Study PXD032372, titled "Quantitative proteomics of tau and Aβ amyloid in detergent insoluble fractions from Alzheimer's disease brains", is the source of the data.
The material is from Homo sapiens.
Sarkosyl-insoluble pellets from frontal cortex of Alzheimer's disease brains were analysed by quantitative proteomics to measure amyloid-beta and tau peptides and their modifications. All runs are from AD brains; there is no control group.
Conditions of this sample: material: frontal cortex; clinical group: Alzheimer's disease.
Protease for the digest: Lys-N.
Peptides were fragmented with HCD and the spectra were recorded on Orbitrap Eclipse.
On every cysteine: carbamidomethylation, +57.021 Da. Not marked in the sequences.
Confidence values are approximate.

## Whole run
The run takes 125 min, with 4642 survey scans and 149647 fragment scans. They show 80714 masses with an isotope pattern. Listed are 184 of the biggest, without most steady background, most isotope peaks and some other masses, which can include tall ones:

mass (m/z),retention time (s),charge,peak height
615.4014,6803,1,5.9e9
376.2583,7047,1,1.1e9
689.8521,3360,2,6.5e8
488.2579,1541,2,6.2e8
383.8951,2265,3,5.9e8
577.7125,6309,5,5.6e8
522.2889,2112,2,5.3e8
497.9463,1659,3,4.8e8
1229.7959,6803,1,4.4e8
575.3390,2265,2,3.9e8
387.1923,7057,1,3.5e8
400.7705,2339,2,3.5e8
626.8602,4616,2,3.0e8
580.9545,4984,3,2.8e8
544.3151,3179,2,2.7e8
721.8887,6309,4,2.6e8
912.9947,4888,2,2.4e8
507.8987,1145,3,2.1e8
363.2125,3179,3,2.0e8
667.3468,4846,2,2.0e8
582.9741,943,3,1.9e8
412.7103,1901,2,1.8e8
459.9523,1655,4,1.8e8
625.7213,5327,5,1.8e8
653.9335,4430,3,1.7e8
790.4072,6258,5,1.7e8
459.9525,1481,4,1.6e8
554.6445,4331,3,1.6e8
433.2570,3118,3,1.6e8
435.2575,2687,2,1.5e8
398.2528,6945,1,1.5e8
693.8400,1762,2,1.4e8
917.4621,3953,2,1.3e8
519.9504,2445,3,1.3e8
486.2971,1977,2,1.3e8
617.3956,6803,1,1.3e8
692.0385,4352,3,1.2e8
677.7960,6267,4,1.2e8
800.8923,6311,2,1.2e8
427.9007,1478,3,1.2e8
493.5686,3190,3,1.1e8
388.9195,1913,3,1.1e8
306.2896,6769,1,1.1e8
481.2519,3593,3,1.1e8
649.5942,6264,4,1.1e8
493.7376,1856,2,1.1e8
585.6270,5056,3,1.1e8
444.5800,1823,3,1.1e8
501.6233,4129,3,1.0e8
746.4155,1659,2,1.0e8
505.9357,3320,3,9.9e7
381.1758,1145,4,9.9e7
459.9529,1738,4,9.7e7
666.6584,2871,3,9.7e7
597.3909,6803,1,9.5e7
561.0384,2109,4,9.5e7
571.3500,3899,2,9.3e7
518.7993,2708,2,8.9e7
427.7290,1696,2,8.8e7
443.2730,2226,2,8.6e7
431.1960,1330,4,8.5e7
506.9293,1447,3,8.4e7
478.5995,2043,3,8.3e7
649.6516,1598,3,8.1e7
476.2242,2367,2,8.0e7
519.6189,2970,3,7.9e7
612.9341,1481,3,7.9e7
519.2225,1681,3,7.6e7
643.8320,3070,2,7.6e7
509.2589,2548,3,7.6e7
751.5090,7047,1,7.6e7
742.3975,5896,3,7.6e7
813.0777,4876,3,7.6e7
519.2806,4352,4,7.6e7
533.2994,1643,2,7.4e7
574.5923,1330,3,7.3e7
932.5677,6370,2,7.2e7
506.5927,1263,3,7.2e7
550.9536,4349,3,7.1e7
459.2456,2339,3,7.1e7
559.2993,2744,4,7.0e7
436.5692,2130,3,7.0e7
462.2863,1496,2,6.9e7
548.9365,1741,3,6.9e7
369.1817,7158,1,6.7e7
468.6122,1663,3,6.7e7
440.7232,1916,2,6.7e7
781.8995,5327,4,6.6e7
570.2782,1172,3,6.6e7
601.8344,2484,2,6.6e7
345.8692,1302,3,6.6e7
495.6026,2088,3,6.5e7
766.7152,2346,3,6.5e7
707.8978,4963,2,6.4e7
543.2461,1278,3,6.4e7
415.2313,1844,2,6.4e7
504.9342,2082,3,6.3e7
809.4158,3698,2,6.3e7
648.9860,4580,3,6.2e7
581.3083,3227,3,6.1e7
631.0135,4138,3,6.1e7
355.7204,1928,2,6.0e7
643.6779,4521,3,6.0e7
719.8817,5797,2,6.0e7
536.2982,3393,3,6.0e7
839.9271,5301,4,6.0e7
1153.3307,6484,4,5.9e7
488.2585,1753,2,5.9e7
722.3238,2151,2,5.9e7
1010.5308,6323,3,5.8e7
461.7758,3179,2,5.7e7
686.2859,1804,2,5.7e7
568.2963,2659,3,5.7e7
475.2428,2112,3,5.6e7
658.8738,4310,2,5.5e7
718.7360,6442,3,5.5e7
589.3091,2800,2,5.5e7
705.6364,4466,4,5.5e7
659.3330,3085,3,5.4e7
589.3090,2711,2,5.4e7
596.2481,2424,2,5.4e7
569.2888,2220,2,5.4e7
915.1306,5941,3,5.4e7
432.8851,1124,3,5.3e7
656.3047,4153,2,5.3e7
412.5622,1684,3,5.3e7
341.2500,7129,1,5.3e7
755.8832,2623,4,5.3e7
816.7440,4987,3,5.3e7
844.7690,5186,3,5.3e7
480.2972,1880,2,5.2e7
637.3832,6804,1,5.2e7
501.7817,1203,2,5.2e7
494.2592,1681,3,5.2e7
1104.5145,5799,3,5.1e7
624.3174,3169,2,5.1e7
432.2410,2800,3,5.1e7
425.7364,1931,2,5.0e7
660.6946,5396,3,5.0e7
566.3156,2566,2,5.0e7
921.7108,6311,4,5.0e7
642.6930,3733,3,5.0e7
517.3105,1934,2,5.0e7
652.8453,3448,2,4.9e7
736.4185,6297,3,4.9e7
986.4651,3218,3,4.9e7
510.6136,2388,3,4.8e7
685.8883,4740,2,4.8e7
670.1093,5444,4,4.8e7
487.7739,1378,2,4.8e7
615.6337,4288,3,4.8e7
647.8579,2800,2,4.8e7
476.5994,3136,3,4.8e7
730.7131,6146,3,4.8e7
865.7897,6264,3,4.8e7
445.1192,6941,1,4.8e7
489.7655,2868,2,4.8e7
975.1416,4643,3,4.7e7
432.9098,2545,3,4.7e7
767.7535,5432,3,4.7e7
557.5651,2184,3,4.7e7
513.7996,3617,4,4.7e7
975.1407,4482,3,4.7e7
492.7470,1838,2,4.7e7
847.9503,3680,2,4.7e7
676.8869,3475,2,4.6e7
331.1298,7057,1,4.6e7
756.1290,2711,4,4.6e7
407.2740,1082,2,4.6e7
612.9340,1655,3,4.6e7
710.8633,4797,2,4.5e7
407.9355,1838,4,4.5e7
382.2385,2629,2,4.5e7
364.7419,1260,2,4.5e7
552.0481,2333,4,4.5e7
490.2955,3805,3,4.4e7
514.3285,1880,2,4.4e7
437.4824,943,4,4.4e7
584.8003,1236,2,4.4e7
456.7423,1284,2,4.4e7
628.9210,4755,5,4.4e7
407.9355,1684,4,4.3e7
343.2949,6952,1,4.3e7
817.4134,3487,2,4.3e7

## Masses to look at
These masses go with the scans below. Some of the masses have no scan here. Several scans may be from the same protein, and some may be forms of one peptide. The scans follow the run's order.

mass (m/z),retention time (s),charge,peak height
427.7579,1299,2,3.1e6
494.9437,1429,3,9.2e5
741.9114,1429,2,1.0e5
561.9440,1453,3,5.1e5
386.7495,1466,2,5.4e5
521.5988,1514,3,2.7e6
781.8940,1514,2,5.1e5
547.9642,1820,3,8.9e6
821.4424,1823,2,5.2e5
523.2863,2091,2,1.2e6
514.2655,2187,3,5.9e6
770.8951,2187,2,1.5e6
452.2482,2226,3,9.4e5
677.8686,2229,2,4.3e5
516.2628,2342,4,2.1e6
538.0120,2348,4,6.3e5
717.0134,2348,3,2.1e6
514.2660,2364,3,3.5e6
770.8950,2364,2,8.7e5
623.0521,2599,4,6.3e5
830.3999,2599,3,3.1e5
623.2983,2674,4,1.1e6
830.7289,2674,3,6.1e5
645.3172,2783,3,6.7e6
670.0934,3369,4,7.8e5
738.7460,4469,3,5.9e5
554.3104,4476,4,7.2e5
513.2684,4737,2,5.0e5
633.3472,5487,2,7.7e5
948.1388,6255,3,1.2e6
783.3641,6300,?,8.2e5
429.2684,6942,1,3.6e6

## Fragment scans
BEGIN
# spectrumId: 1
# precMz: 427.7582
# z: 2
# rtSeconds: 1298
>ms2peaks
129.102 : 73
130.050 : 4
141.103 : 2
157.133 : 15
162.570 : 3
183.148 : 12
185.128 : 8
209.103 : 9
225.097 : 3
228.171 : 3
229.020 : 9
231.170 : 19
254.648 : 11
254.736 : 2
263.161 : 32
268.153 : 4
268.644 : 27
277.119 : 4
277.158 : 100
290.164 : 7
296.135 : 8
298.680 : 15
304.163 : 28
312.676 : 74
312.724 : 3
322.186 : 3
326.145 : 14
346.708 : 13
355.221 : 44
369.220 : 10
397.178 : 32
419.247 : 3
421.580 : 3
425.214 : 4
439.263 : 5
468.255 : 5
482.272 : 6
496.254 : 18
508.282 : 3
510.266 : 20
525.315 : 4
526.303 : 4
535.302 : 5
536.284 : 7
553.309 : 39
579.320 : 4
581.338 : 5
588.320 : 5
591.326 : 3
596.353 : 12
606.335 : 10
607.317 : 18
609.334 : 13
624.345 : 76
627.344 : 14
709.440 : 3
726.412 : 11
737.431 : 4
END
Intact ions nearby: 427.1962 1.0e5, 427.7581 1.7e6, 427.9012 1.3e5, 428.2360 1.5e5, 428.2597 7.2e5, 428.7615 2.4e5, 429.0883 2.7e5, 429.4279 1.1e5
Best candidate: KVTSHAIV
Match probability: 0.99
Identified fragments: 231.170 is y2+ +IV; 439.263 is y4+ +HA; 526.303 is y5+ +S; 627.344 is y6+ +T; 726.412 is y7+ +V; 228.171 is b2+ +KV; 553.309 is b5+ +TSH; 277.158 is b5++; 624.345 is b6+ +A; 312.676 is b6++; 737.431 is b7+ +I; 369.220 is b7++; 508.282 is y5-H2O+; 254.648 is y5-H2O++; 609.334 is y6-H2O+; 535.302 is b5-H2O+; 536.284 is b5-NH3+; 268.153 is b5-H2O++; 268.644 is b5-NH3++; 606.335 is b6-H2O+; 607.317 is b6-NH3+; 304.163 is b6-NH3++; 525.315 is a5+; 596.353 is a6+; 419.247 is precursor-NH3++; 157.133 is AI-CO internal; 185.128 is AI internal; 209.103 is HA internal; 225.097 is SH internal; 296.135 is SHA internal; 322.186 is HAI internal; 326.145 is TSH internal; 425.214 is VTSH internal

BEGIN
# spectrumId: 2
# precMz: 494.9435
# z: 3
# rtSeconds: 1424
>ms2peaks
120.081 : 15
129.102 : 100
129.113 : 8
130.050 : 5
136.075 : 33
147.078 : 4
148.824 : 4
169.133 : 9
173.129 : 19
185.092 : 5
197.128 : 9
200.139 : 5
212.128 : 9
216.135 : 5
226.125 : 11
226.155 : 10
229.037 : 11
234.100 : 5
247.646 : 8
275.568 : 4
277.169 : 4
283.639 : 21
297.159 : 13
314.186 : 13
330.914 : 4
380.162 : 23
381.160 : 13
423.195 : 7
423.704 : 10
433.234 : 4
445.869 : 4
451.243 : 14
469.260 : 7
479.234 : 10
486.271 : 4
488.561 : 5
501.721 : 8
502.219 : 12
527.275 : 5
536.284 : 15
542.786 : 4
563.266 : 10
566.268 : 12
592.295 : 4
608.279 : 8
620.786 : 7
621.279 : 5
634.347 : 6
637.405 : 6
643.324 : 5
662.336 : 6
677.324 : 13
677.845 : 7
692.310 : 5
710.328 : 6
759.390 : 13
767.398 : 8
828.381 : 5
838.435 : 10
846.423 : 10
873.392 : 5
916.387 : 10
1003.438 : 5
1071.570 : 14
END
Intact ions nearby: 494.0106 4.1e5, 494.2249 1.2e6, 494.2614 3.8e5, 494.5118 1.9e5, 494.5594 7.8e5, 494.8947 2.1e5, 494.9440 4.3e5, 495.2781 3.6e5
Best candidate: KSPVPKSPVEEAKS
Match probability: 0.90
Identified fragments: 563.266 is y5+; 662.336 is y6+ +V; 759.390 is y7+ +P; 846.423 is y8+ +S; 1071.570 is y10+ +PK; 536.284 is y10++; 634.347 is y12++ +PV; 216.135 is b2+ +KS; 637.405 is b6+

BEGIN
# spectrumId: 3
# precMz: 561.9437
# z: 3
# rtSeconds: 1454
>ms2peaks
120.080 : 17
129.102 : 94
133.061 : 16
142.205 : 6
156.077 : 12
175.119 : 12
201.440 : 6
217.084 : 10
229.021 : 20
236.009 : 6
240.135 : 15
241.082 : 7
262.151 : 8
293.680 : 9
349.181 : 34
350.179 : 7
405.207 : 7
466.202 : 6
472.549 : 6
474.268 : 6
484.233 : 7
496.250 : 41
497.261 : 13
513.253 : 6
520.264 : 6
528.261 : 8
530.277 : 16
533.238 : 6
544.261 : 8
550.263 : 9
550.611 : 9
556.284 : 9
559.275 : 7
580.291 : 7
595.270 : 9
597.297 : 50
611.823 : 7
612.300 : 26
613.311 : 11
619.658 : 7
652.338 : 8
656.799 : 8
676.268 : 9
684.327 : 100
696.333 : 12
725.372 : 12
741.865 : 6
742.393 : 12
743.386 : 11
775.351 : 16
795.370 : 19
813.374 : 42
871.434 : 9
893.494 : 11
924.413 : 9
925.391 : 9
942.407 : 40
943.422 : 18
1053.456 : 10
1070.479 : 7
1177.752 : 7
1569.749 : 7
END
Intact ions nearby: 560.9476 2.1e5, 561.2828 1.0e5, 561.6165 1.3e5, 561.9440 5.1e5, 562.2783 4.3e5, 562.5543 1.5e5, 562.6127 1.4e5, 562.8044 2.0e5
Best candidate: KEKDIQEESTFSSR
Match probability: 0.99
Identified fragments: 175.119 is y1+ +R; 262.151 is y2+ +S; 349.181 is y3+ +S; 496.250 is y4+ +F; 597.297 is y5+ +T; 684.327 is y6+ +S; 813.374 is y7+ +E; 942.407 is y8+ +E; 1070.479 is y9+ +Q; 544.261 is b9++; 795.370 is y7-H2O+; 924.413 is y8-H2O+; 925.391 is y8-NH3+; 1053.456 is y9-NH3+; 240.135 is b2-H2O+; 484.233 is b4-NH3+; 725.372 is b6-NH3+; 120.080 is immonium F

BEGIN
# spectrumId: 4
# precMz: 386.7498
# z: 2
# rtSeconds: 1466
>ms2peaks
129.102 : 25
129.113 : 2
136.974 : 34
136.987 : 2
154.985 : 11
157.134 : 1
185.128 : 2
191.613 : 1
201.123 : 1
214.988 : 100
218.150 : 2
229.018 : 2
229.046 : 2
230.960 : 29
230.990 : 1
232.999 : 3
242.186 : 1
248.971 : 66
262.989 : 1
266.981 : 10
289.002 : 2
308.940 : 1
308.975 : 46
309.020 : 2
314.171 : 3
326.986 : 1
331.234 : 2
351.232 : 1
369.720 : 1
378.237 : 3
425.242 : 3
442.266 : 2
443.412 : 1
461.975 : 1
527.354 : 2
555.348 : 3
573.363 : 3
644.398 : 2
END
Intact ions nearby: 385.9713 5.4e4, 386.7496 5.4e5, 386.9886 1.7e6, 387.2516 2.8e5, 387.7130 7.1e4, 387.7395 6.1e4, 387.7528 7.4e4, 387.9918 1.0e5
Best candidate: KALELKA
Match probability: 0.50
Next best: KLEAIKA, probability 0.20; none of these, probability 0.30
The fragments do not clearly separate these candidates.
Identified fragments, taking the likeliest candidate: 218.150 is y2+ +KA; 331.234 is y3+ +L; 573.363 is y5+ +LE; 644.398 is y6+ +A; 442.266 is b4+; 555.348 is b5+ +L; 201.123 is y2-NH3+; 425.242 is b4-NH3+; 527.354 is a5+; 378.237 is precursor-NH3++

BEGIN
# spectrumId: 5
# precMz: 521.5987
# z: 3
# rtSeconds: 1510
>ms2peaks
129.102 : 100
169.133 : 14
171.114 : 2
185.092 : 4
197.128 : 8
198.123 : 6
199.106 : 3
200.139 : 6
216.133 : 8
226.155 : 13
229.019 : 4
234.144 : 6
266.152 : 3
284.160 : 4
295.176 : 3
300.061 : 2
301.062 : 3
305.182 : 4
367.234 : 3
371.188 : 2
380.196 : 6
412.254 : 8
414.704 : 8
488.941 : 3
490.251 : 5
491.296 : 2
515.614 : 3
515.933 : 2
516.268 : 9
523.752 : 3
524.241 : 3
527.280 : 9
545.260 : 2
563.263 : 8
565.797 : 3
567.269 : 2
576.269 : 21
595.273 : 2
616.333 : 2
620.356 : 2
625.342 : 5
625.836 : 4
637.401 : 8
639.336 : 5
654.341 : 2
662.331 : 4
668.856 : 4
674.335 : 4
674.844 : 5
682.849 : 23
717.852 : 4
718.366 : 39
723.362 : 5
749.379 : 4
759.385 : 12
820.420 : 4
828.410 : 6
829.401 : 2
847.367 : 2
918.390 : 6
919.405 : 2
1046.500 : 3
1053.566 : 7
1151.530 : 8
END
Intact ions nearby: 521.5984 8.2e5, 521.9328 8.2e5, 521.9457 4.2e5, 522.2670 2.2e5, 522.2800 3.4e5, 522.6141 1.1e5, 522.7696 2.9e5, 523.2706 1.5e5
Against scan 2, this peptide measures about 79.97 Da heavier. Shared peaks include scan 2's b2+, b6+, y5+, y6+ and y7+. Moved by the same mass, divided by the ion's charge: scan 2's y10+ to 1151.530, y10++ to 576.269, y12++ to 674.335.
Best candidate: KSPVPKS[Phospho]PVEEAKS
Match probability: 0.99
Identified fragments: 234.144 is y2+ +KS; 305.182 is y3+ +A; 563.263 is y5+ +EE; 662.331 is y6+ +V; 759.385 is y7+ +P; 380.196 is y7++; 1151.530 is y10+ +PKS[Phospho]; 576.269 is y10++; 674.335 is y12++ +PV; 717.852 is y13++ +S; 216.133 is b2+ +KS; 412.254 is b4+ +PV; 637.401 is b6+ +PK; 545.260 is y5-H2O+; 371.188 is y7-H2O++; 828.410 is y8-H3PO4+; 414.704 is y8-H3PO4++; 527.280 is y10-H3PO4++; 567.269 is y10-H2O++; 625.342 is y12-H3PO4++; 668.856 is y13-H3PO4++; 198.123 is b2-H2O+; 199.106 is b2-NH3+; 295.176 is b3-H2O+; 491.296 is b5-H2O+; 616.333 is b12-H3PO4++; 488.941 is precursor-H3PO4+++; 284.160 is SPV internal; 654.341 is PVEEAK internal

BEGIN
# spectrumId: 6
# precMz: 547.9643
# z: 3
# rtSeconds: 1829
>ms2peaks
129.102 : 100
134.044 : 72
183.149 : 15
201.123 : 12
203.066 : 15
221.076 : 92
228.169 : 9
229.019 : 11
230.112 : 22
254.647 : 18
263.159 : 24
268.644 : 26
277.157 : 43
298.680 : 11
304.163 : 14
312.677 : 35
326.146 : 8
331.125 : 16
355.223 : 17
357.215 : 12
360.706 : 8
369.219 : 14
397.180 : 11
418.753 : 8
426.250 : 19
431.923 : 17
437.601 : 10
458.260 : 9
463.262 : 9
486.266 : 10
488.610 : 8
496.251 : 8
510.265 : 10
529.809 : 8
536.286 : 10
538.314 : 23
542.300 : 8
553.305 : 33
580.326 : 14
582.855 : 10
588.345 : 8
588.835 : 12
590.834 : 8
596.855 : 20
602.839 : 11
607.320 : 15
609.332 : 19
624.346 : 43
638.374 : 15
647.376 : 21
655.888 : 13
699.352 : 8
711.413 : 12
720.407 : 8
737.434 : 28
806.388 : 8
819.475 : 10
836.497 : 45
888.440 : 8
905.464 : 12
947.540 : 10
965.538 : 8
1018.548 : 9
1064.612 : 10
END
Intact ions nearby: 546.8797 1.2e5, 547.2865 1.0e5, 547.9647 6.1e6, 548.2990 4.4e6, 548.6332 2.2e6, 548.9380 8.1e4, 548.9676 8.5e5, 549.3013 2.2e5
Compared with scan 1, this peptide measures about 787.37 Da heavier. Recurring here: scan 1's b2+, b5+, b5++, b6+, b6++, b7+ and b7++. Shifted by that mass: that scan's y2+ to 1018.548 (y9+ here).
Best candidate: KVTSHAIVKEVTQSD
Match probability: 0.99
Identified fragments: 134.044 is y1+ +D; 221.076 is y2+ +S; 806.388 is y7+; 905.464 is y8+ +V; 1018.548 is y9+ +I; 228.169 is b2+ +KV; 553.305 is b5+ +TSH; 277.157 is b5++; 624.346 is b6+ +A; 312.677 is b6++; 737.434 is b7+ +I; 369.219 is b7++; 836.497 is b8+ +V; 418.753 is b8++; 596.855 is b11++ +KEV; 647.376 is b12++ +T; 711.413 is b13++ +Q; 203.066 is y2-H2O+; 331.125 is y3-H2O+; 888.440 is y8-NH3+; 699.352 is y13-NH3++; 536.286 is b5-NH3+; 268.644 is b5-NH3++; 607.320 is b6-NH3+; 304.163 is b6-NH3++; 720.407 is b7-NH3+; 360.706 is b7-NH3++; 819.475 is b8-NH3+; 538.314 is b10-H2O++; 588.345 is b11-NH3++; 638.374 is b12-H2O++; 201.123 is VT internal; 230.112 is TQ internal; 326.146 is TSH internal; 357.215 is VKE internal; 397.180 is TSHA internal; 458.260 is KEVT internal

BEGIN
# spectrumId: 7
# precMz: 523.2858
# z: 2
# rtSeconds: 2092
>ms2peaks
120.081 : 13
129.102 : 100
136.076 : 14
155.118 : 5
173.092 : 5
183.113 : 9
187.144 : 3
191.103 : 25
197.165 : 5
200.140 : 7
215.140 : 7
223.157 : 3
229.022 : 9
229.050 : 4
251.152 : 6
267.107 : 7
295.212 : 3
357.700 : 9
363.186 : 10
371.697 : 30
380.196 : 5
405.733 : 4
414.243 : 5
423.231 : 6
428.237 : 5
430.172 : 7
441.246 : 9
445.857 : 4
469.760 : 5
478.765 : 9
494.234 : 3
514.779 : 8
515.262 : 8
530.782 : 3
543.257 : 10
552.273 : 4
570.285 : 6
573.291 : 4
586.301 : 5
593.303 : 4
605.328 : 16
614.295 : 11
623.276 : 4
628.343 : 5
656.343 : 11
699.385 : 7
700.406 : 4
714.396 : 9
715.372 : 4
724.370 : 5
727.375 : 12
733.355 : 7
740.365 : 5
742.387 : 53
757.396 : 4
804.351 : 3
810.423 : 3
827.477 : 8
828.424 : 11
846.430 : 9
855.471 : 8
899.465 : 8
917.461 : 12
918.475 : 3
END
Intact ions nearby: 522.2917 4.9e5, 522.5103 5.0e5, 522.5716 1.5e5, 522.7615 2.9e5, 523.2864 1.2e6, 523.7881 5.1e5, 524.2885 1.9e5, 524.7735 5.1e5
Best candidate: KALYEHLTA
Match probability: 0.99
Identified fragments: 191.103 is y2+ +TA; 441.246 is y4+ +HL; 570.285 is y5+ +E; 733.355 is y6+ +Y; 846.430 is y7+ +L; 917.461 is y8+ +A; 200.140 is b2+ +KA; 605.328 is b5+ +LYE; 742.387 is b6+ +H; 371.697 is b6++; 855.471 is b7+ +L; 428.237 is b7++; 478.765 is b8++ +T; 173.092 is y2-H2O+; 423.231 is y4-H2O+; 552.273 is y5-H2O+; 828.424 is y7-H2O+; 899.465 is y8-H2O+; 183.113 is b2-NH3+; 295.212 is b3-H2O+; 724.370 is b6-H2O+; 363.186 is b6-NH3++; 469.760 is b8-H2O++; 714.396 is a6+; 827.477 is a7+; 514.779 is precursor-NH3++; 187.144 is LT-CO internal; 215.140 is LT internal; 267.107 is EH internal; 430.172 is YEH internal; 543.257 is LYEH internal; 136.076 is immonium Y

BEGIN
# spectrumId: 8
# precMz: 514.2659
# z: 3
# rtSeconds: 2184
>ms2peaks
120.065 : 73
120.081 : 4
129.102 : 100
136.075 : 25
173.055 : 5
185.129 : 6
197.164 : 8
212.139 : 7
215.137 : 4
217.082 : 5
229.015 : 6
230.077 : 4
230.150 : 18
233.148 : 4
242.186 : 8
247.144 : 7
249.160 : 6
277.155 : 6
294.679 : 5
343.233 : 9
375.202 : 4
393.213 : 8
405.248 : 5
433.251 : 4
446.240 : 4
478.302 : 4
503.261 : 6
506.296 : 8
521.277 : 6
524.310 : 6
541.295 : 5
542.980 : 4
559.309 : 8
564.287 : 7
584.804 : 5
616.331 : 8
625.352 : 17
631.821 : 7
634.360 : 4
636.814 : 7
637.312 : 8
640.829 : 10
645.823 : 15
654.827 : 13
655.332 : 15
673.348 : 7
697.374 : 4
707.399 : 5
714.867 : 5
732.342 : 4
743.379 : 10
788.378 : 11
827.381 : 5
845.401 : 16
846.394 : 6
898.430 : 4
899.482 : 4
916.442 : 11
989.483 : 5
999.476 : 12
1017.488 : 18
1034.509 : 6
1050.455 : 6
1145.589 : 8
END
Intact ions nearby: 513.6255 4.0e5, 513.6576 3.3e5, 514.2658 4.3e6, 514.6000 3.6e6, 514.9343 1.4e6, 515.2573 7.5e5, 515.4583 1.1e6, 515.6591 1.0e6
Best candidate: KITSEGGDGATKYIT
Match probability: 0.99
Identified fragments: 120.065 is y1+ +T; 233.148 is y2+ +I; 524.310 is y4+ +KY; 625.352 is y5+ +T; 242.186 is b2+ +KI; 343.233 is b3+ +T; 559.309 is b5+ +SE; 616.331 is b6+ +G; 673.348 is b7+ +G; 788.378 is b8+ +D; 845.401 is b9+ +G; 916.442 is b10+ +A; 1017.488 is b11+ +T; 1145.589 is b12+ +K; 654.827 is b13++ +Y; 215.137 is y2-H2O+; 506.296 is y4-H2O+; 541.295 is b5-H2O+; 655.332 is b7-H2O+; 827.381 is b9-H2O+; 898.430 is b10-H2O+; 999.476 is b11-H2O+; 564.287 is b12-H2O++; 645.823 is b13-H2O++; 173.055 is GD internal; 212.139 is TK-H2O internal; 217.082 is SE internal; 230.077 is GGD internal; 230.150 is TK internal; 249.160 is YI-CO internal; 277.155 is YI internal; 375.202 is TKY-H2O internal; 393.213 is TKY internal; 405.248 is KYI internal; 136.075 is immonium Y

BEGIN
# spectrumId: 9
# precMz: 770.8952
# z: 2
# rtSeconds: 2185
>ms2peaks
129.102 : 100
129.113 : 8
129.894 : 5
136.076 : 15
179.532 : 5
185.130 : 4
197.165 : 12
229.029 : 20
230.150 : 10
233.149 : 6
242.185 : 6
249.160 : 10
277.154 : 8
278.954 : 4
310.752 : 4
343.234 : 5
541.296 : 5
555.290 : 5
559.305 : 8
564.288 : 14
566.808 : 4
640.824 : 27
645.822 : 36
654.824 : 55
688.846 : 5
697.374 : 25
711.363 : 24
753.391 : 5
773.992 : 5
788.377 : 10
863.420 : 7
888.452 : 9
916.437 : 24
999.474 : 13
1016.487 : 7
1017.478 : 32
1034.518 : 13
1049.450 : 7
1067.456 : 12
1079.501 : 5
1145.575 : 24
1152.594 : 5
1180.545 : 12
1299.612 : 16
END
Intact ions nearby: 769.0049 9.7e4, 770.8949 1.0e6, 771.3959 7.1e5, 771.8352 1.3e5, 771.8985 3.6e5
The same neutral mass as scan 8, in a different charge state and at about the same time. Recurring here: that scan's b3+, b5+, b8+, b10+, b11+, b12+, b13++ and y2+.
Best candidate: KITSEGGDGATKYIT
Match probability: 0.99
Identified fragments: 233.149 is y2+ +IT; 1299.612 is y13+; 242.185 is b2+ +KI; 343.234 is b3+ +T; 559.305 is b5+ +SE; 788.377 is b8+ +GGD; 916.437 is b10+ +GA; 1017.478 is b11+ +T; 1145.575 is b12+ +K; 654.824 is b13++ +Y; 711.363 is b14++ +I; 1180.545 is y12-H2O+; 541.296 is b5-H2O+; 999.474 is b11-H2O+; 564.288 is b12-H2O++; 645.822 is b13-H2O++; 230.150 is TK internal; 249.160 is YI-CO internal; 277.154 is YI internal; 136.076 is immonium Y

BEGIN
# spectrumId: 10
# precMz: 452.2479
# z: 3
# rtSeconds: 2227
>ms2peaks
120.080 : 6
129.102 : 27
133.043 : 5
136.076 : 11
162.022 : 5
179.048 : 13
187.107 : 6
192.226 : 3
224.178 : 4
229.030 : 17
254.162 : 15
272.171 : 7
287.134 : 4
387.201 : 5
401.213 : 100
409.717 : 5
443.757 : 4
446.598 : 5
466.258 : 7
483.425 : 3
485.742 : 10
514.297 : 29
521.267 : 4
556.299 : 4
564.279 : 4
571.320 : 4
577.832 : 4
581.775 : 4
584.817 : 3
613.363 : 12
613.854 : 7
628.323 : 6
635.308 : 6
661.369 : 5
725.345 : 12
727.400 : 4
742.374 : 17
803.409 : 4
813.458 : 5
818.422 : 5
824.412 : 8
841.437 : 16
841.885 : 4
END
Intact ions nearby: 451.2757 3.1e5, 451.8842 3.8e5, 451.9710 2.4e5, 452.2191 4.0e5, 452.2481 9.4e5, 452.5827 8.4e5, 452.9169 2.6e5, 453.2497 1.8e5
Best candidate: KIQEENVIPRE
Match probability: 0.90
Identified fragments: 401.213 is y3+ +PRE; 514.297 is y4+ +I; 613.363 is y5+ +V; 727.400 is y6+ +N; 628.323 is b5+; 742.374 is b6+ +N; 841.437 is b7+ +V; 287.134 is y2-NH3+; 224.178 is b2-H2O+; 725.345 is b6-NH3+; 824.412 is b7-NH3+; 254.162 is PR internal

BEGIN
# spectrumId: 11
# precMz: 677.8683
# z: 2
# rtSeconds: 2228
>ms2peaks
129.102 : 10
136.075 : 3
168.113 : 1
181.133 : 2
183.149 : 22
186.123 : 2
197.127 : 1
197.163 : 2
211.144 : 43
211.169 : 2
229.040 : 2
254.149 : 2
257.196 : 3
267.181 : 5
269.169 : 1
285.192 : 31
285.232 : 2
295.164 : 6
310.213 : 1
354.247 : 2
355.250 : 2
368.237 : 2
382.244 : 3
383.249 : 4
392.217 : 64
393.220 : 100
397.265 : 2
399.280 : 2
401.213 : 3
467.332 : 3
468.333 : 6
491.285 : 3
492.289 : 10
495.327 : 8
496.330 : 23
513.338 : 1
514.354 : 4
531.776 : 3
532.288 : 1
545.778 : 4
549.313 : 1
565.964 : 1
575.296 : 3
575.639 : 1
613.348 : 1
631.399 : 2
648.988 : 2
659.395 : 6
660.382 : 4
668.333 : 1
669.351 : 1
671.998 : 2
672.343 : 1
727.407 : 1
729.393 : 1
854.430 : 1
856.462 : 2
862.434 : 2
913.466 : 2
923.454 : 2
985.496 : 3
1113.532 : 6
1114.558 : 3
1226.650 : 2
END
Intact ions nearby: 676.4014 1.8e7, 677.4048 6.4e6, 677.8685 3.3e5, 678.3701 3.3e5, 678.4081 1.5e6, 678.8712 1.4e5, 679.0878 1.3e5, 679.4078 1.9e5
Best candidate: KIQEENVIPRE
Match probability: 0.90
Identified fragments: 401.213 is y3+ +PRE; 727.407 is y6+ +NVI; 856.462 is y7+ +E; 985.496 is y8+ +E; 1113.532 is y9+ +Q; 1226.650 is y10+ +I; 669.351 is precursor-NH3++

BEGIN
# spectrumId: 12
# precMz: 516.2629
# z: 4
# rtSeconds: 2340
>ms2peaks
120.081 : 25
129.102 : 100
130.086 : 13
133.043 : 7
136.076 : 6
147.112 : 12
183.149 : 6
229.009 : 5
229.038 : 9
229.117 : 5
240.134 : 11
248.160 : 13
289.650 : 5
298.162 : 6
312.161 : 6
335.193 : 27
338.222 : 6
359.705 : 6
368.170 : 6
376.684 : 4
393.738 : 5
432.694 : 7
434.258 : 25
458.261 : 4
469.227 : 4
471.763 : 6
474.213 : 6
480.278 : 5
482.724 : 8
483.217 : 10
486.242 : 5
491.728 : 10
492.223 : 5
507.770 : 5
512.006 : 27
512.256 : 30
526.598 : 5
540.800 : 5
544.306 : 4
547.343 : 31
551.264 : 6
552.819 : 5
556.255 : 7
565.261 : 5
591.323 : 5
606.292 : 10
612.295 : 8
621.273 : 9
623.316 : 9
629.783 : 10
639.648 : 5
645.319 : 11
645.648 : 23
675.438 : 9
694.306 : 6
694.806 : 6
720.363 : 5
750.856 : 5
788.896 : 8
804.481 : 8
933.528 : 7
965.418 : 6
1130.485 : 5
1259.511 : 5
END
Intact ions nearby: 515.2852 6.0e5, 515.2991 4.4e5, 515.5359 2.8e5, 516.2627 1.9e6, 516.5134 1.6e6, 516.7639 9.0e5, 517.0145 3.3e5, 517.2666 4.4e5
Best candidate: KVEEHEETFEEKLVSTK
Match probability: 0.99
Identified fragments: 147.112 is y1+ +K; 248.160 is y2+ +T; 335.193 is y3+ +S; 434.258 is y4+ +V; 547.343 is y5+ +L; 675.438 is y6+ +K; 338.222 is y6++; 804.481 is y7+ +E; 933.528 is y8+ +E; 540.800 is y9++ +F; 591.323 is y10++ +T; 720.363 is y12++ +EE; 788.896 is y13++ +H; 612.295 is y15+++ +EE; 645.319 is y16+++ +V; 623.316 is b5+; 312.161 is b5++; 376.684 is b6++ +E; 491.728 is b8++ +ET; 565.261 is b9++ +F; 629.783 is b10++ +E; 694.306 is b11++ +E; 129.102 is y1-H2O+; 130.086 is y1-NH3+; 393.738 is y7-H2O++; 458.261 is y8-H2O++; 469.227 is b4-NH3+; 606.292 is b5-NH3+; 368.170 is b6-NH3++; 432.694 is b7-NH3++; 965.418 is b8-NH3+; 482.724 is b8-H2O++; 483.217 is b8-NH3++; 556.255 is b9-H2O++; 621.273 is b10-NH3++; 512.006 is precursor-NH3++++; 229.117 is VE internal; 120.081 is immonium F; 512.256 is precursor-NH3++++ 13C; 645.648 is y16+++ 13C; 694.806 is b11++ 13C

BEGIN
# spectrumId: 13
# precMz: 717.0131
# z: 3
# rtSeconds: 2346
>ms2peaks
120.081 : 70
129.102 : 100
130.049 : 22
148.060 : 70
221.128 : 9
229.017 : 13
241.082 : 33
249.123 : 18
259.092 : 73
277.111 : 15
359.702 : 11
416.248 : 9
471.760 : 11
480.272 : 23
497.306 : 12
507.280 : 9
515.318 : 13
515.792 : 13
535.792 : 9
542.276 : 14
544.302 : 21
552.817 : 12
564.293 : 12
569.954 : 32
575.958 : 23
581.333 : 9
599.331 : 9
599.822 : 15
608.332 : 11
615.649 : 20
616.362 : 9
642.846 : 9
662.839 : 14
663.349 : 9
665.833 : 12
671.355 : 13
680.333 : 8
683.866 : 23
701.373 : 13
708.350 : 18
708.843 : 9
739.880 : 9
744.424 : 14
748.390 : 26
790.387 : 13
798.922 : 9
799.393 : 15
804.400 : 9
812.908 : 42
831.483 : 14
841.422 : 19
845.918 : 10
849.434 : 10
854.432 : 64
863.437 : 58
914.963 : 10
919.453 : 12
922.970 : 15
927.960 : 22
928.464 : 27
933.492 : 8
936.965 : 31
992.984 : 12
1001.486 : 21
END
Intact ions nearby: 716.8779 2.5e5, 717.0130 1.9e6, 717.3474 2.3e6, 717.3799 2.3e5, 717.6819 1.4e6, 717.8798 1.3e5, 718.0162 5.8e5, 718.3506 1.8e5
Best candidate: KSVTVTQKVEEHEETFEE
Match probability: 0.99
Identified fragments: 148.060 is y1+ +E; 416.248 is b4+; 515.318 is b5+ +V; 616.362 is b6+ +T; 744.424 is b7+ +Q; 683.866 is b12++; 748.390 is b13++ +E; 812.908 is b14++ +E; 863.437 is b15++ +T; 936.965 is b16++ +F; 1001.486 is b17++ +E; 130.049 is y1-H2O+; 259.092 is y2-H2O+; 497.306 is b5-H2O+; 599.331 is b6-NH3+; 739.880 is b13-NH3++; 804.400 is b14-NH3++; 854.432 is b15-H2O++; 927.960 is b16-H2O++; 928.464 is b16-NH3++; 992.984 is b17-NH3++; 221.128 is TF-CO internal; 249.123 is TF internal; 120.081 is immonium F

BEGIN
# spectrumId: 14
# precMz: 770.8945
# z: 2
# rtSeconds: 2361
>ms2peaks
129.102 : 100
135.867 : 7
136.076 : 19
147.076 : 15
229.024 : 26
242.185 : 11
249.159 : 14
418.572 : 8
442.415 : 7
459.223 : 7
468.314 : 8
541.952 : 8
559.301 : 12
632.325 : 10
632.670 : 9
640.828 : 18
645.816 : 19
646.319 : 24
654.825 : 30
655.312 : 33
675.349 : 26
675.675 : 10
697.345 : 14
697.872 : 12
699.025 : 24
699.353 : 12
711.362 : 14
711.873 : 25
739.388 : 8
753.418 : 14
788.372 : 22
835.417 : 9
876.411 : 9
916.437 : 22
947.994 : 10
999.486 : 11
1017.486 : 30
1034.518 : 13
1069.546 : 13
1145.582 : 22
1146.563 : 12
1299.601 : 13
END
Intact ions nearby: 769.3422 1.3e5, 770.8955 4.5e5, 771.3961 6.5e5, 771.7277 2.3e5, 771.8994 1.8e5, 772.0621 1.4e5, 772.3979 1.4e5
Same precursor as scan 9, but 3 min later. Recurring here: that scan's b5+, b8+, b10+, b11+, b12+, b13++, b14++ and y13+.
Best candidate: KITSEGGDGATKYIT
Match probability: 0.99
Identified fragments: 753.418 is y7+; 1299.601 is y13+; 242.185 is b2+ +KI; 559.301 is b5+ +TSE; 788.372 is b8+ +GGD; 916.437 is b10+ +GA; 1017.486 is b11+ +T; 1145.582 is b12+ +K; 654.825 is b13++ +Y; 711.362 is b14++ +I; 999.486 is b11-H2O+; 645.816 is b13-H2O++; 646.319 is b13-NH3++; 136.076 is immonium Y

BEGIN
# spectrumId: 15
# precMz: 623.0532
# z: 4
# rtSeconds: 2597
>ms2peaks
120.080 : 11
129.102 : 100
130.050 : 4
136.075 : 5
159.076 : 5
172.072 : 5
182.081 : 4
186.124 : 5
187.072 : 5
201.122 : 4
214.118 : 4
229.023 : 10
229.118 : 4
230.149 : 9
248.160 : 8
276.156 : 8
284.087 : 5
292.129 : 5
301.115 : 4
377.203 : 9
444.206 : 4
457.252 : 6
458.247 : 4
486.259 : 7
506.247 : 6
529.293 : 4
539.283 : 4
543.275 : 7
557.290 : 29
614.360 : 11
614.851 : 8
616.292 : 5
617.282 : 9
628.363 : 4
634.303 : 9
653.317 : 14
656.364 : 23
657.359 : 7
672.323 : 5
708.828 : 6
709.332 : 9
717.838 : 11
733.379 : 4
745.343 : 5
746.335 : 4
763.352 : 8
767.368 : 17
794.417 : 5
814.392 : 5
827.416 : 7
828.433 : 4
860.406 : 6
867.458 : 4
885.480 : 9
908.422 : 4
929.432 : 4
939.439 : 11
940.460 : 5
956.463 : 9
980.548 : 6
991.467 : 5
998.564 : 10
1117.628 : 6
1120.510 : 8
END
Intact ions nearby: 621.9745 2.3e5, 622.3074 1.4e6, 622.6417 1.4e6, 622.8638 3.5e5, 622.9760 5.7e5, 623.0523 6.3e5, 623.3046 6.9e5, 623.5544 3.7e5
Best candidate: KEDIAVNGEVEGKEEVEQETKE
Match probability: 0.99
Identified fragments: 276.156 is y2+ +KE; 377.203 is y3+ +T; 506.247 is y4+ +E; 634.303 is y5+ +Q; 763.352 is y6+ +E; 991.467 is y8+ +EV; 1120.510 is y9+ +E; 653.317 is y11++ +GK; 717.838 is y12++ +E; 767.368 is y13++ +V; 860.406 is y15++ +GE; 486.259 is b4+; 557.290 is b5+ +A; 656.364 is b6+ +V; 827.416 is b8+ +NG; 956.463 is b9+ +E; 814.392 is b15++; 543.275 is b15+++; 130.050 is y1-H2O+; 616.292 is y5-H2O+; 617.282 is y5-NH3+; 745.343 is y6-H2O+; 746.335 is y6-NH3+; 708.828 is y12-H2O++; 709.332 is y12-NH3++; 908.422 is y16-H2O++; 539.283 is b5-H2O+; 939.439 is b9-NH3+; 230.149 is a2+; 159.076 is GE-CO internal; 172.072 is NG internal; 186.124 is GK internal; 187.072 is GE internal; 201.122 is DI-CO internal; 214.118 is VN internal; 229.118 is DI internal; 301.115 is NGE internal

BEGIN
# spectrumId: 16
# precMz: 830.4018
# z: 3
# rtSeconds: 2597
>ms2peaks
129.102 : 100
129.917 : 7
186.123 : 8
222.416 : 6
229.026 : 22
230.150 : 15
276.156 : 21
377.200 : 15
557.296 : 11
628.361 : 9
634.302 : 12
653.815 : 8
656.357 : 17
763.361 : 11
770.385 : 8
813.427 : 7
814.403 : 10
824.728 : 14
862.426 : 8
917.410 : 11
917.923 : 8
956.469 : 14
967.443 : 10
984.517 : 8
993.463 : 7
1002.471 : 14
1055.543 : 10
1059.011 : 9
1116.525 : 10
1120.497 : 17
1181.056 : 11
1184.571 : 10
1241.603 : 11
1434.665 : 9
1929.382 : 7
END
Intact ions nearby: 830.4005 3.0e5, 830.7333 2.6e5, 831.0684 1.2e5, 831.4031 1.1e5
Same neutral mass as scan 15, in a different charge state and at about the same time. Shared peaks include scan 15's b6+, b9+, b15++, y2+, y3+, y5+, y6+ and y9+.
Best candidate: KEDIAVNGEVEGKEEVEQETKE
Match probability: 0.99
Identified fragments: 276.156 is y2+ +KE; 377.200 is y3+ +T; 634.302 is y5+ +QE; 763.361 is y6+ +E; 862.426 is y7+ +V; 1120.497 is y9+ +EE; 1434.665 is y12+ +EGK; 917.410 is y16++; 1002.471 is y18++ +AV; 1059.011 is y19++ +I; 1116.525 is y20++ +D; 1181.056 is y21++ +E; 557.296 is b5+; 656.357 is b6+ +V; 956.469 is b9+ +NGE; 1055.543 is b10+ +V; 1184.571 is b11+ +E; 1241.603 is b12+ +G; 814.403 is b15++ +KEE; 993.463 is y18-H2O++; 230.150 is a2+; 824.728 is precursor-NH3+++; 186.123 is GK internal

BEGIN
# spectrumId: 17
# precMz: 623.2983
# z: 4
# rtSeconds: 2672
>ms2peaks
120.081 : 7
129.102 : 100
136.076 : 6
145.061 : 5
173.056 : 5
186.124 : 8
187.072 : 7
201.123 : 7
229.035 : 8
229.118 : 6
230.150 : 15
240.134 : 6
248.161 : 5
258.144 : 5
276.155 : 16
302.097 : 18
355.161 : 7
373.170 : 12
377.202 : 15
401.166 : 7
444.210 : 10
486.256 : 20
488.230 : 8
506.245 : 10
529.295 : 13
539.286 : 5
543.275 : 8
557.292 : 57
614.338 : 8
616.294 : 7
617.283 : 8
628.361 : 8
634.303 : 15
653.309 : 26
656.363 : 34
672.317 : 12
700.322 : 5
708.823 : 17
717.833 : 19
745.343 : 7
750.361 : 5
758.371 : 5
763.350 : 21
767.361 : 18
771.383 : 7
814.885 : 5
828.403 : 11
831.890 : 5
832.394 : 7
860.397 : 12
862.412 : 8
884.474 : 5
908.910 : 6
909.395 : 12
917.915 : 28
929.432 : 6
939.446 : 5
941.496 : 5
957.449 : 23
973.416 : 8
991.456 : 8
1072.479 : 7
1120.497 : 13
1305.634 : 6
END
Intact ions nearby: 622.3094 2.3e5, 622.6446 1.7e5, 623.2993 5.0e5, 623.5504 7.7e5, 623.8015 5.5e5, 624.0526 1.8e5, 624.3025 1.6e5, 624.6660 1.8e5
Compared with scan 15, the neutral mass is about 0.98 Da heavier. Shared peaks include that scan's y5+, y6+, y8+, y9+, y11++, y12++, y13++ and y15++. Shifted by that mass, divided by the ion's charge: that scan's b8+ to 828.403, b9+ to 957.449, b15++ to 814.885.
Best candidate: KEDIAVN[Deamidated]GEVEGKEEVEQETKE
Match probability: 0.99
Identified fragments: 276.155 is y2+ +KE; 377.202 is y3+ +T; 506.245 is y4+ +E; 634.303 is y5+ +Q; 763.350 is y6+ +E; 862.412 is y7+ +V; 991.456 is y8+ +E; 1120.497 is y9+ +E; 653.309 is y11++ +GK; 717.833 is y12++ +E; 767.361 is y13++ +V; 831.890 is y14++ +E; 860.397 is y15++ +G; 917.915 is y16++ +N[Deamidated]; 258.144 is b2+ +KE; 373.170 is b3+ +D; 486.256 is b4+ +I; 557.292 is b5+ +A; 656.363 is b6+ +V; 771.383 is b7+ +N[Deamidated]; 828.403 is b8+ +G; 957.449 is b9+ +E; 750.361 is b14++; 814.885 is b15++ +E; 488.230 is y4-H2O+; 616.294 is y5-H2O+; 617.283 is y5-NH3+; 745.343 is y6-H2O+; 708.823 is y12-H2O++; 758.371 is y13-H2O++; 908.910 is y16-H2O++; 909.395 is y16-NH3++; 240.134 is b2-H2O+; 355.161 is b3-H2O+; 539.286 is b5-H2O+; 939.446 is b9-H2O+; 230.150 is a2+; 529.295 is a5+; 628.361 is a6+; 145.061 is N[Deamidated]G-CO internal; 173.056 is N[Deamidated]G internal; 186.124 is GK internal; 187.072 is GE internal; 201.123 is DI-CO internal; 229.118 is DI internal; 302.097 is N[Deamidated]GE internal; 401.166 is VN[Deamidated]GE internal; 444.210 is EGKE internal; 832.394 is y14++ 13C

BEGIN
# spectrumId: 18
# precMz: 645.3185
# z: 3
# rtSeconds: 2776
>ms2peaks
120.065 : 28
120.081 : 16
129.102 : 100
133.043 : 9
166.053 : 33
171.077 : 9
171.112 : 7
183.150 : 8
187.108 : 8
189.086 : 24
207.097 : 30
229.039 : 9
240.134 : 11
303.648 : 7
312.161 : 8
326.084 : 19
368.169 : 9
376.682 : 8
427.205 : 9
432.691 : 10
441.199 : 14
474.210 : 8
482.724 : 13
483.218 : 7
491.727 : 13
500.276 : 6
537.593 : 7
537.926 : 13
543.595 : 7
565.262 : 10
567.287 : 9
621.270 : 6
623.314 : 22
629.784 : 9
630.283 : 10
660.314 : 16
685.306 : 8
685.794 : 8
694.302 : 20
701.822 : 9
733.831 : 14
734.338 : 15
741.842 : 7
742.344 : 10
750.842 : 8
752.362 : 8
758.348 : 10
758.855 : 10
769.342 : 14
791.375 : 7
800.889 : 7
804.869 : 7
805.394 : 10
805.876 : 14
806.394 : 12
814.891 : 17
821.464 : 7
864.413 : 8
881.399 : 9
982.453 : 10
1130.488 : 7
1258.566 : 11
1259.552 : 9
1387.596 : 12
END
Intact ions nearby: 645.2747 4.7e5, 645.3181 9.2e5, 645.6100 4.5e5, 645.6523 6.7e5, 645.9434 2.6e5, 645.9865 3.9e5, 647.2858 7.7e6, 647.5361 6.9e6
Against scan 12, this peptide measures about 128.09 Da lighter. Recurring here: that scan's b5+, b5++, b6++, b8++, b9++, b10++ and b11++. Shifted by that mass: that scan's y3+ to 207.097 (y2+ here).
Best candidate: KVEEHEETFEEKLVST
Match probability: 0.99
Identified fragments: 120.065 is y1+ +T; 207.097 is y2+ +S; 623.314 is b5+; 312.161 is b5++; 752.362 is b6+ +E; 376.682 is b6++; 881.399 is b7+ +E; 441.199 is b7++; 982.453 is b8+ +T; 491.727 is b8++; 565.262 is b9++ +F; 1258.566 is b10+ +E; 629.784 is b10++; 1387.596 is b11+ +E; 694.302 is b11++; 758.348 is b12++ +K; 814.891 is b13++ +L; 189.086 is y2-H2O+; 303.648 is b5-NH3++; 734.338 is b6-H2O+; 368.169 is b6-NH3++; 432.691 is b7-NH3++; 482.724 is b8-H2O++; 483.218 is b8-NH3++; 621.270 is b10-NH3++; 685.306 is b11-H2O++; 685.794 is b11-NH3++; 805.876 is b13-H2O++; 187.108 is VS internal; 120.081 is immonium F; 630.283 is b10++ 13C; 758.855 is b12++ 13C

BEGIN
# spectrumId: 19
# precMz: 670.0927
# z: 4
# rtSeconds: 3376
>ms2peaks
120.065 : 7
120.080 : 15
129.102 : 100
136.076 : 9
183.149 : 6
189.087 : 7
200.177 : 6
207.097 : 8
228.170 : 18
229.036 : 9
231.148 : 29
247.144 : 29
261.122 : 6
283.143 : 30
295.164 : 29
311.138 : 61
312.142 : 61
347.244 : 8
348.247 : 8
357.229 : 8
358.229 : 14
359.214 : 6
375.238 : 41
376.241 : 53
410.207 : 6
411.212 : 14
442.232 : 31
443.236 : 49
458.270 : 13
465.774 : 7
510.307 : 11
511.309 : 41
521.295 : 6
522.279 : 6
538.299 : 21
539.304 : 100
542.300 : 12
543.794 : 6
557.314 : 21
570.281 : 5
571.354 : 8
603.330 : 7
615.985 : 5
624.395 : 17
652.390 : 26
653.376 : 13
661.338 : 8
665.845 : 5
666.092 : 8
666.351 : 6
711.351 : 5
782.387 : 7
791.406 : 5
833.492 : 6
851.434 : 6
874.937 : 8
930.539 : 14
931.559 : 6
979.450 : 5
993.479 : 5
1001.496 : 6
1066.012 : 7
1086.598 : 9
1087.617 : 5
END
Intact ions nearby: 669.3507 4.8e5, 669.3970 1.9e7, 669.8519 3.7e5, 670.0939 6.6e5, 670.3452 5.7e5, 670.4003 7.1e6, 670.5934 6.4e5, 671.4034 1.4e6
Against scan 18, this peptide measures about 743.41 Da heavier. Recurring here: that scan's y1+ and y2+. Moved by the same mass, divided by the ion's charge: scan 18's b10++ to 1001.496 (b17++ here), b11++ to 1066.012 (b18++ here).
Best candidate: KSVTVTQKVEEHEETFEEKLVST
Match probability: 0.60
Next best: none of these, probability 0.40
Identified fragments: 120.065 is y1+ +T; 207.097 is y2+ +S; 1001.496 is b17++; 1066.012 is b18++ +E; 791.406 is b20+++ +KL; 189.087 is y2-H2O+; 542.300 is b10-NH3++; 665.845 is precursor-NH3++++; 120.080 is immonium F; 666.092 is precursor-NH3++++ 13C

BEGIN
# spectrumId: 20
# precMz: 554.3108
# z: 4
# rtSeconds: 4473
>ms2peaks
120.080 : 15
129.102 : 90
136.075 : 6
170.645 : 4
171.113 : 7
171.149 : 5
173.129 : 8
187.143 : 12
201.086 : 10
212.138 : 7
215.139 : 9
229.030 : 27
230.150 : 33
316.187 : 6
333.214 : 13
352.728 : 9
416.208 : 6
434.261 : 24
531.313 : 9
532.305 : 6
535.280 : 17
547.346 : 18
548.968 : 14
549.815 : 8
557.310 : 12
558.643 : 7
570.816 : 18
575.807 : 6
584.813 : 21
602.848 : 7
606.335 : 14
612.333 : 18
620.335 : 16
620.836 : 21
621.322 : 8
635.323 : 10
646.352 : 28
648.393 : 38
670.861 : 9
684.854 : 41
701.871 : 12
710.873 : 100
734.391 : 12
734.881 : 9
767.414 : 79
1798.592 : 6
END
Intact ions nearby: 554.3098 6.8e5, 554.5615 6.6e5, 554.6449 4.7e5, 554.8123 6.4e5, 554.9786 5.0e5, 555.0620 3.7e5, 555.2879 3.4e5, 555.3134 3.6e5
Best candidate: KAESPVKEEAVAEVVTITKSV
Match probability: 0.99
Identified fragments: 333.214 is y3+ +KSV; 434.261 is y4+ +T; 547.346 is y5+ +I; 648.393 is y6+ +T; 612.333 is b6+; 535.280 is b10++; 584.813 is b11++ +V; 620.335 is b12++ +A; 684.854 is b13++ +E; 734.391 is b14++ +V; 316.187 is y3-NH3+; 575.807 is b11-H2O++; 549.815 is precursor-H2O++++; 620.836 is b12++ 13C

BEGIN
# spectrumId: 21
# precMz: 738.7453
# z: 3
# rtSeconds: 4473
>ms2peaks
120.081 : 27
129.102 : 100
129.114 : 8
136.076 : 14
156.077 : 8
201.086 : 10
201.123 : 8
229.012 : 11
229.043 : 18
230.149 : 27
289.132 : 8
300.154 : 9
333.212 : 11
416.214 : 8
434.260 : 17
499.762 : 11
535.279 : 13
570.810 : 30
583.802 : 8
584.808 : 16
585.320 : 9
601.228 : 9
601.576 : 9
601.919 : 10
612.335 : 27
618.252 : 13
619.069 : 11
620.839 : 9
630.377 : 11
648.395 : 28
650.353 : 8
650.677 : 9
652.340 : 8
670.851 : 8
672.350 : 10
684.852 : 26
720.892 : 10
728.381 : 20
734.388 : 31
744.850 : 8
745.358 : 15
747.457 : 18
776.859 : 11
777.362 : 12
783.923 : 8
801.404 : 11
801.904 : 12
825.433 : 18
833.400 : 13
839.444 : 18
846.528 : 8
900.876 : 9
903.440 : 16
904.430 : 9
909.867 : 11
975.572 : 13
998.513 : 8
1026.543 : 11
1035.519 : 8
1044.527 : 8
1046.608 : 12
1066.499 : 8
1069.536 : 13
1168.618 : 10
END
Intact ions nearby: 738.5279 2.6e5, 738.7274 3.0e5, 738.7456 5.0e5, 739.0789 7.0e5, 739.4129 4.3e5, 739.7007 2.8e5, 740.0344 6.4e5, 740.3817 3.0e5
Same neutral mass as scan 20, in a different charge state and at about the same time. Recurring here: that scan's b6+, b10++, b11++, b13++, b14++, y3+, y4+ and y6+.
Best candidate: KAESPVKEEAVAEVVTITKSV
Match probability: 0.99
Identified fragments: 333.212 is y3+ +KSV; 434.260 is y4+ +T; 648.395 is y6+ +TI; 747.457 is y7+ +V; 846.528 is y8+ +V; 975.572 is y9+ +E; 1046.608 is y10+ +A; 416.214 is b4+; 612.335 is b6+ +PV; 998.513 is b9+ +KEE; 499.762 is b9++; 535.279 is b10++ +A; 1168.618 is b11+ +V; 584.808 is b11++; 684.852 is b13++ +AE; 734.388 is b14++ +V; 783.923 is b15++ +V; 630.377 is y6-H2O+; 825.433 is b16-H2O++; 300.154 is EAV internal

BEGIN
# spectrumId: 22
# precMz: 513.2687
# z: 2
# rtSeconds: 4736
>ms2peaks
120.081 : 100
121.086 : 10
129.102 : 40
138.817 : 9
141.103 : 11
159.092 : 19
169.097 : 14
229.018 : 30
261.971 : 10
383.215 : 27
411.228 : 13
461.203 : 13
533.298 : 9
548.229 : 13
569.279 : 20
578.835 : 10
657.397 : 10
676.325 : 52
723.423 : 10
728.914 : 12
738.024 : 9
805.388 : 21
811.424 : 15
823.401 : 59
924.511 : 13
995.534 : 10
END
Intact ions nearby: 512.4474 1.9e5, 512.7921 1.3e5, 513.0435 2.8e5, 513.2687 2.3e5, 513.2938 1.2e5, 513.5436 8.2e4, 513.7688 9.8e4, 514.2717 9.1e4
Best candidate: KFSPTDFLA
Match probability: 0.80
Next best: none of these, probability 0.20
Identified fragments: 676.325 is b6+; 823.401 is b7+ +F; 805.388 is b7-H2O+; 461.203 is PTDF internal; 120.081 is immonium F; 121.086 is immonium F 13C

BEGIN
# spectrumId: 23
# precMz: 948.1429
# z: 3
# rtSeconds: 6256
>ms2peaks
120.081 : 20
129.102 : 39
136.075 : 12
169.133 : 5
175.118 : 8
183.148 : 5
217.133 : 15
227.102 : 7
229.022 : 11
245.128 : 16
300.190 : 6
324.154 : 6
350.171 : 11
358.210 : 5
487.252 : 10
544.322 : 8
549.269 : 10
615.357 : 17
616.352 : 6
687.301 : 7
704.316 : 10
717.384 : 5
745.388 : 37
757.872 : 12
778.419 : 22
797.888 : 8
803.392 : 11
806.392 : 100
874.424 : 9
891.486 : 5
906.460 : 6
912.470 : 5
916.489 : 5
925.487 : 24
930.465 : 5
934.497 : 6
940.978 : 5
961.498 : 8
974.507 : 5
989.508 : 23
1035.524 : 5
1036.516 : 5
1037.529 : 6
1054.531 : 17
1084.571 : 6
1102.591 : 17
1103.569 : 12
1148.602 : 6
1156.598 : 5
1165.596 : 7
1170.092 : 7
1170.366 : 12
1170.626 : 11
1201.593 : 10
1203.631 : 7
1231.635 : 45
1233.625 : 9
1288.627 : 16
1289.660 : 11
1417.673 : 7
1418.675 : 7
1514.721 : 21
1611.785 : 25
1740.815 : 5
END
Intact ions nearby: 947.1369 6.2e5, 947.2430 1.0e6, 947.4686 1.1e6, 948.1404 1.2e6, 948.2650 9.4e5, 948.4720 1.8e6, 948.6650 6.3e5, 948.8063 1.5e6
Best candidate: KYAGEPVPFIEPPESFEFYAQQLR
Match probability: 0.99
Identified fragments: 175.118 is y1+ +R; 544.322 is y4+ +QQL; 615.357 is y5+ +A; 778.419 is y6+ +Y; 925.487 is y7+ +F; 1054.531 is y8+ +E; 1201.593 is y9+ +F; 1288.627 is y10+ +S; 1417.673 is y11+ +E; 1514.721 is y12+ +P; 757.872 is y12++; 1611.785 is y13+ +P; 806.392 is y13++; 1740.815 is y14+ +E; 549.269 is b5+; 745.388 is b7+ +PV; 989.508 is b9+ +PF; 1102.591 is b10+ +I; 1231.635 is b11+ +E; 1036.516 is y8-H2O+; 797.888 is y13-NH3++; 1084.571 is b10-H2O+; 217.133 is PF-CO internal; 227.102 is EP internal; 245.128 is PF internal; 324.154 is EPP internal; 358.210 is PFI internal; 487.252 is PFIE internal; 687.301 is PPESFE internal; 120.081 is immonium F; 136.075 is immonium Y; 1418.675 is y11+ 13C

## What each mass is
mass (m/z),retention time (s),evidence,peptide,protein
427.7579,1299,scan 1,KVTSHAIV,NEFM
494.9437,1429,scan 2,KSPVPKSPVEEAKS,NEFM
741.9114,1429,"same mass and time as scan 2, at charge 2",KSPVPKSPVEEAKS,NEFM
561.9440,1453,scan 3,KEKDIQEESTFSSR,LRPPRC
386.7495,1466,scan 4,KALELKA (uncertain),"LRPPRC (or a close relative), if the peptide is right"
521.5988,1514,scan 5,KSPVPKS[Phospho]PVEEAKS,NEFM
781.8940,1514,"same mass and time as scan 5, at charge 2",KSPVPKS[Phospho]PVEEAKS,NEFM
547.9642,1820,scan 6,KVTSHAIVKEVTQSD,NEFM
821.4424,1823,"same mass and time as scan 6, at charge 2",KVTSHAIVKEVTQSD,NEFM
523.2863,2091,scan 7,KALYEHLTA,LRPPRC
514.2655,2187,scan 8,KITSEGGDGATKYIT,NEFM
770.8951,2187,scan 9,KITSEGGDGATKYIT,NEFM
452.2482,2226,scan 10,KIQEENVIPRE,LRPPRC
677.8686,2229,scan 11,KIQEENVIPRE,LRPPRC
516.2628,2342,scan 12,KVEEHEETFEEKLVSTK,NEFM
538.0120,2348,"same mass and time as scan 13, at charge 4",KSVTVTQKVEEHEETFEE,NEFM
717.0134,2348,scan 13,KSVTVTQKVEEHEETFEE,NEFM
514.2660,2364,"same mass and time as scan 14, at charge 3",KITSEGGDGATKYIT,NEFM
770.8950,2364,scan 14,KITSEGGDGATKYIT,NEFM
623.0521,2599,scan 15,KEDIAVNGEVEGKEEVEQETKE,NEFM
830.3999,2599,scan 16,KEDIAVNGEVEGKEEVEQETKE,NEFM
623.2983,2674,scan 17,KEDIAVN[Deamidated]GEVEGKEEVEQETKE,NEFM
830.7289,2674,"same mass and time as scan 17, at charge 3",KEDIAVN[Deamidated]GEVEGKEEVEQETKE,NEFM
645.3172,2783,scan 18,KVEEHEETFEEKLVST,NEFM
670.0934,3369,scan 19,KSVTVTQKVEEHEETFEEKLVST (uncertain),"NEFM, if the peptide is right"
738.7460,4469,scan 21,KAESPVKEEAVAEVVTITKSV,NEFM
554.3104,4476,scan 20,KAESPVKEEAVAEVVTITKSV,NEFM
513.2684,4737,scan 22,KFSPTDFLA (uncertain),"LRPPRC, if the peptide is right"
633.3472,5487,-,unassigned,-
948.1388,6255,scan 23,KYAGEPVPFIEPPESFEFYAQQLR,LRPPRC
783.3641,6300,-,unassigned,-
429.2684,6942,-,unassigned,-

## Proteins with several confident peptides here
- Scans 1, 2, 5, 6, 8, 9, 12, 13, 14, 15, 16, 17, 18, 20 and 21: 9 peptides of Neurofilament medium polypeptide (NEFM, P07197). These scans cover residues 679-692, 733-753, 797-818, 860-898 and 902-916 of its 916 residues. Scan 19 may belong here too.
- Scans 3, 7, 10, 11 and 23: 4 peptides of Leucine-rich PPR motif-containing protein, mitochondrial (LRPPRC, P42704). These scans cover residues 64-77, 980-990, 1338-1346 and 1364-1387 of its 1394 residues. Scans 4 and 22 may belong here too.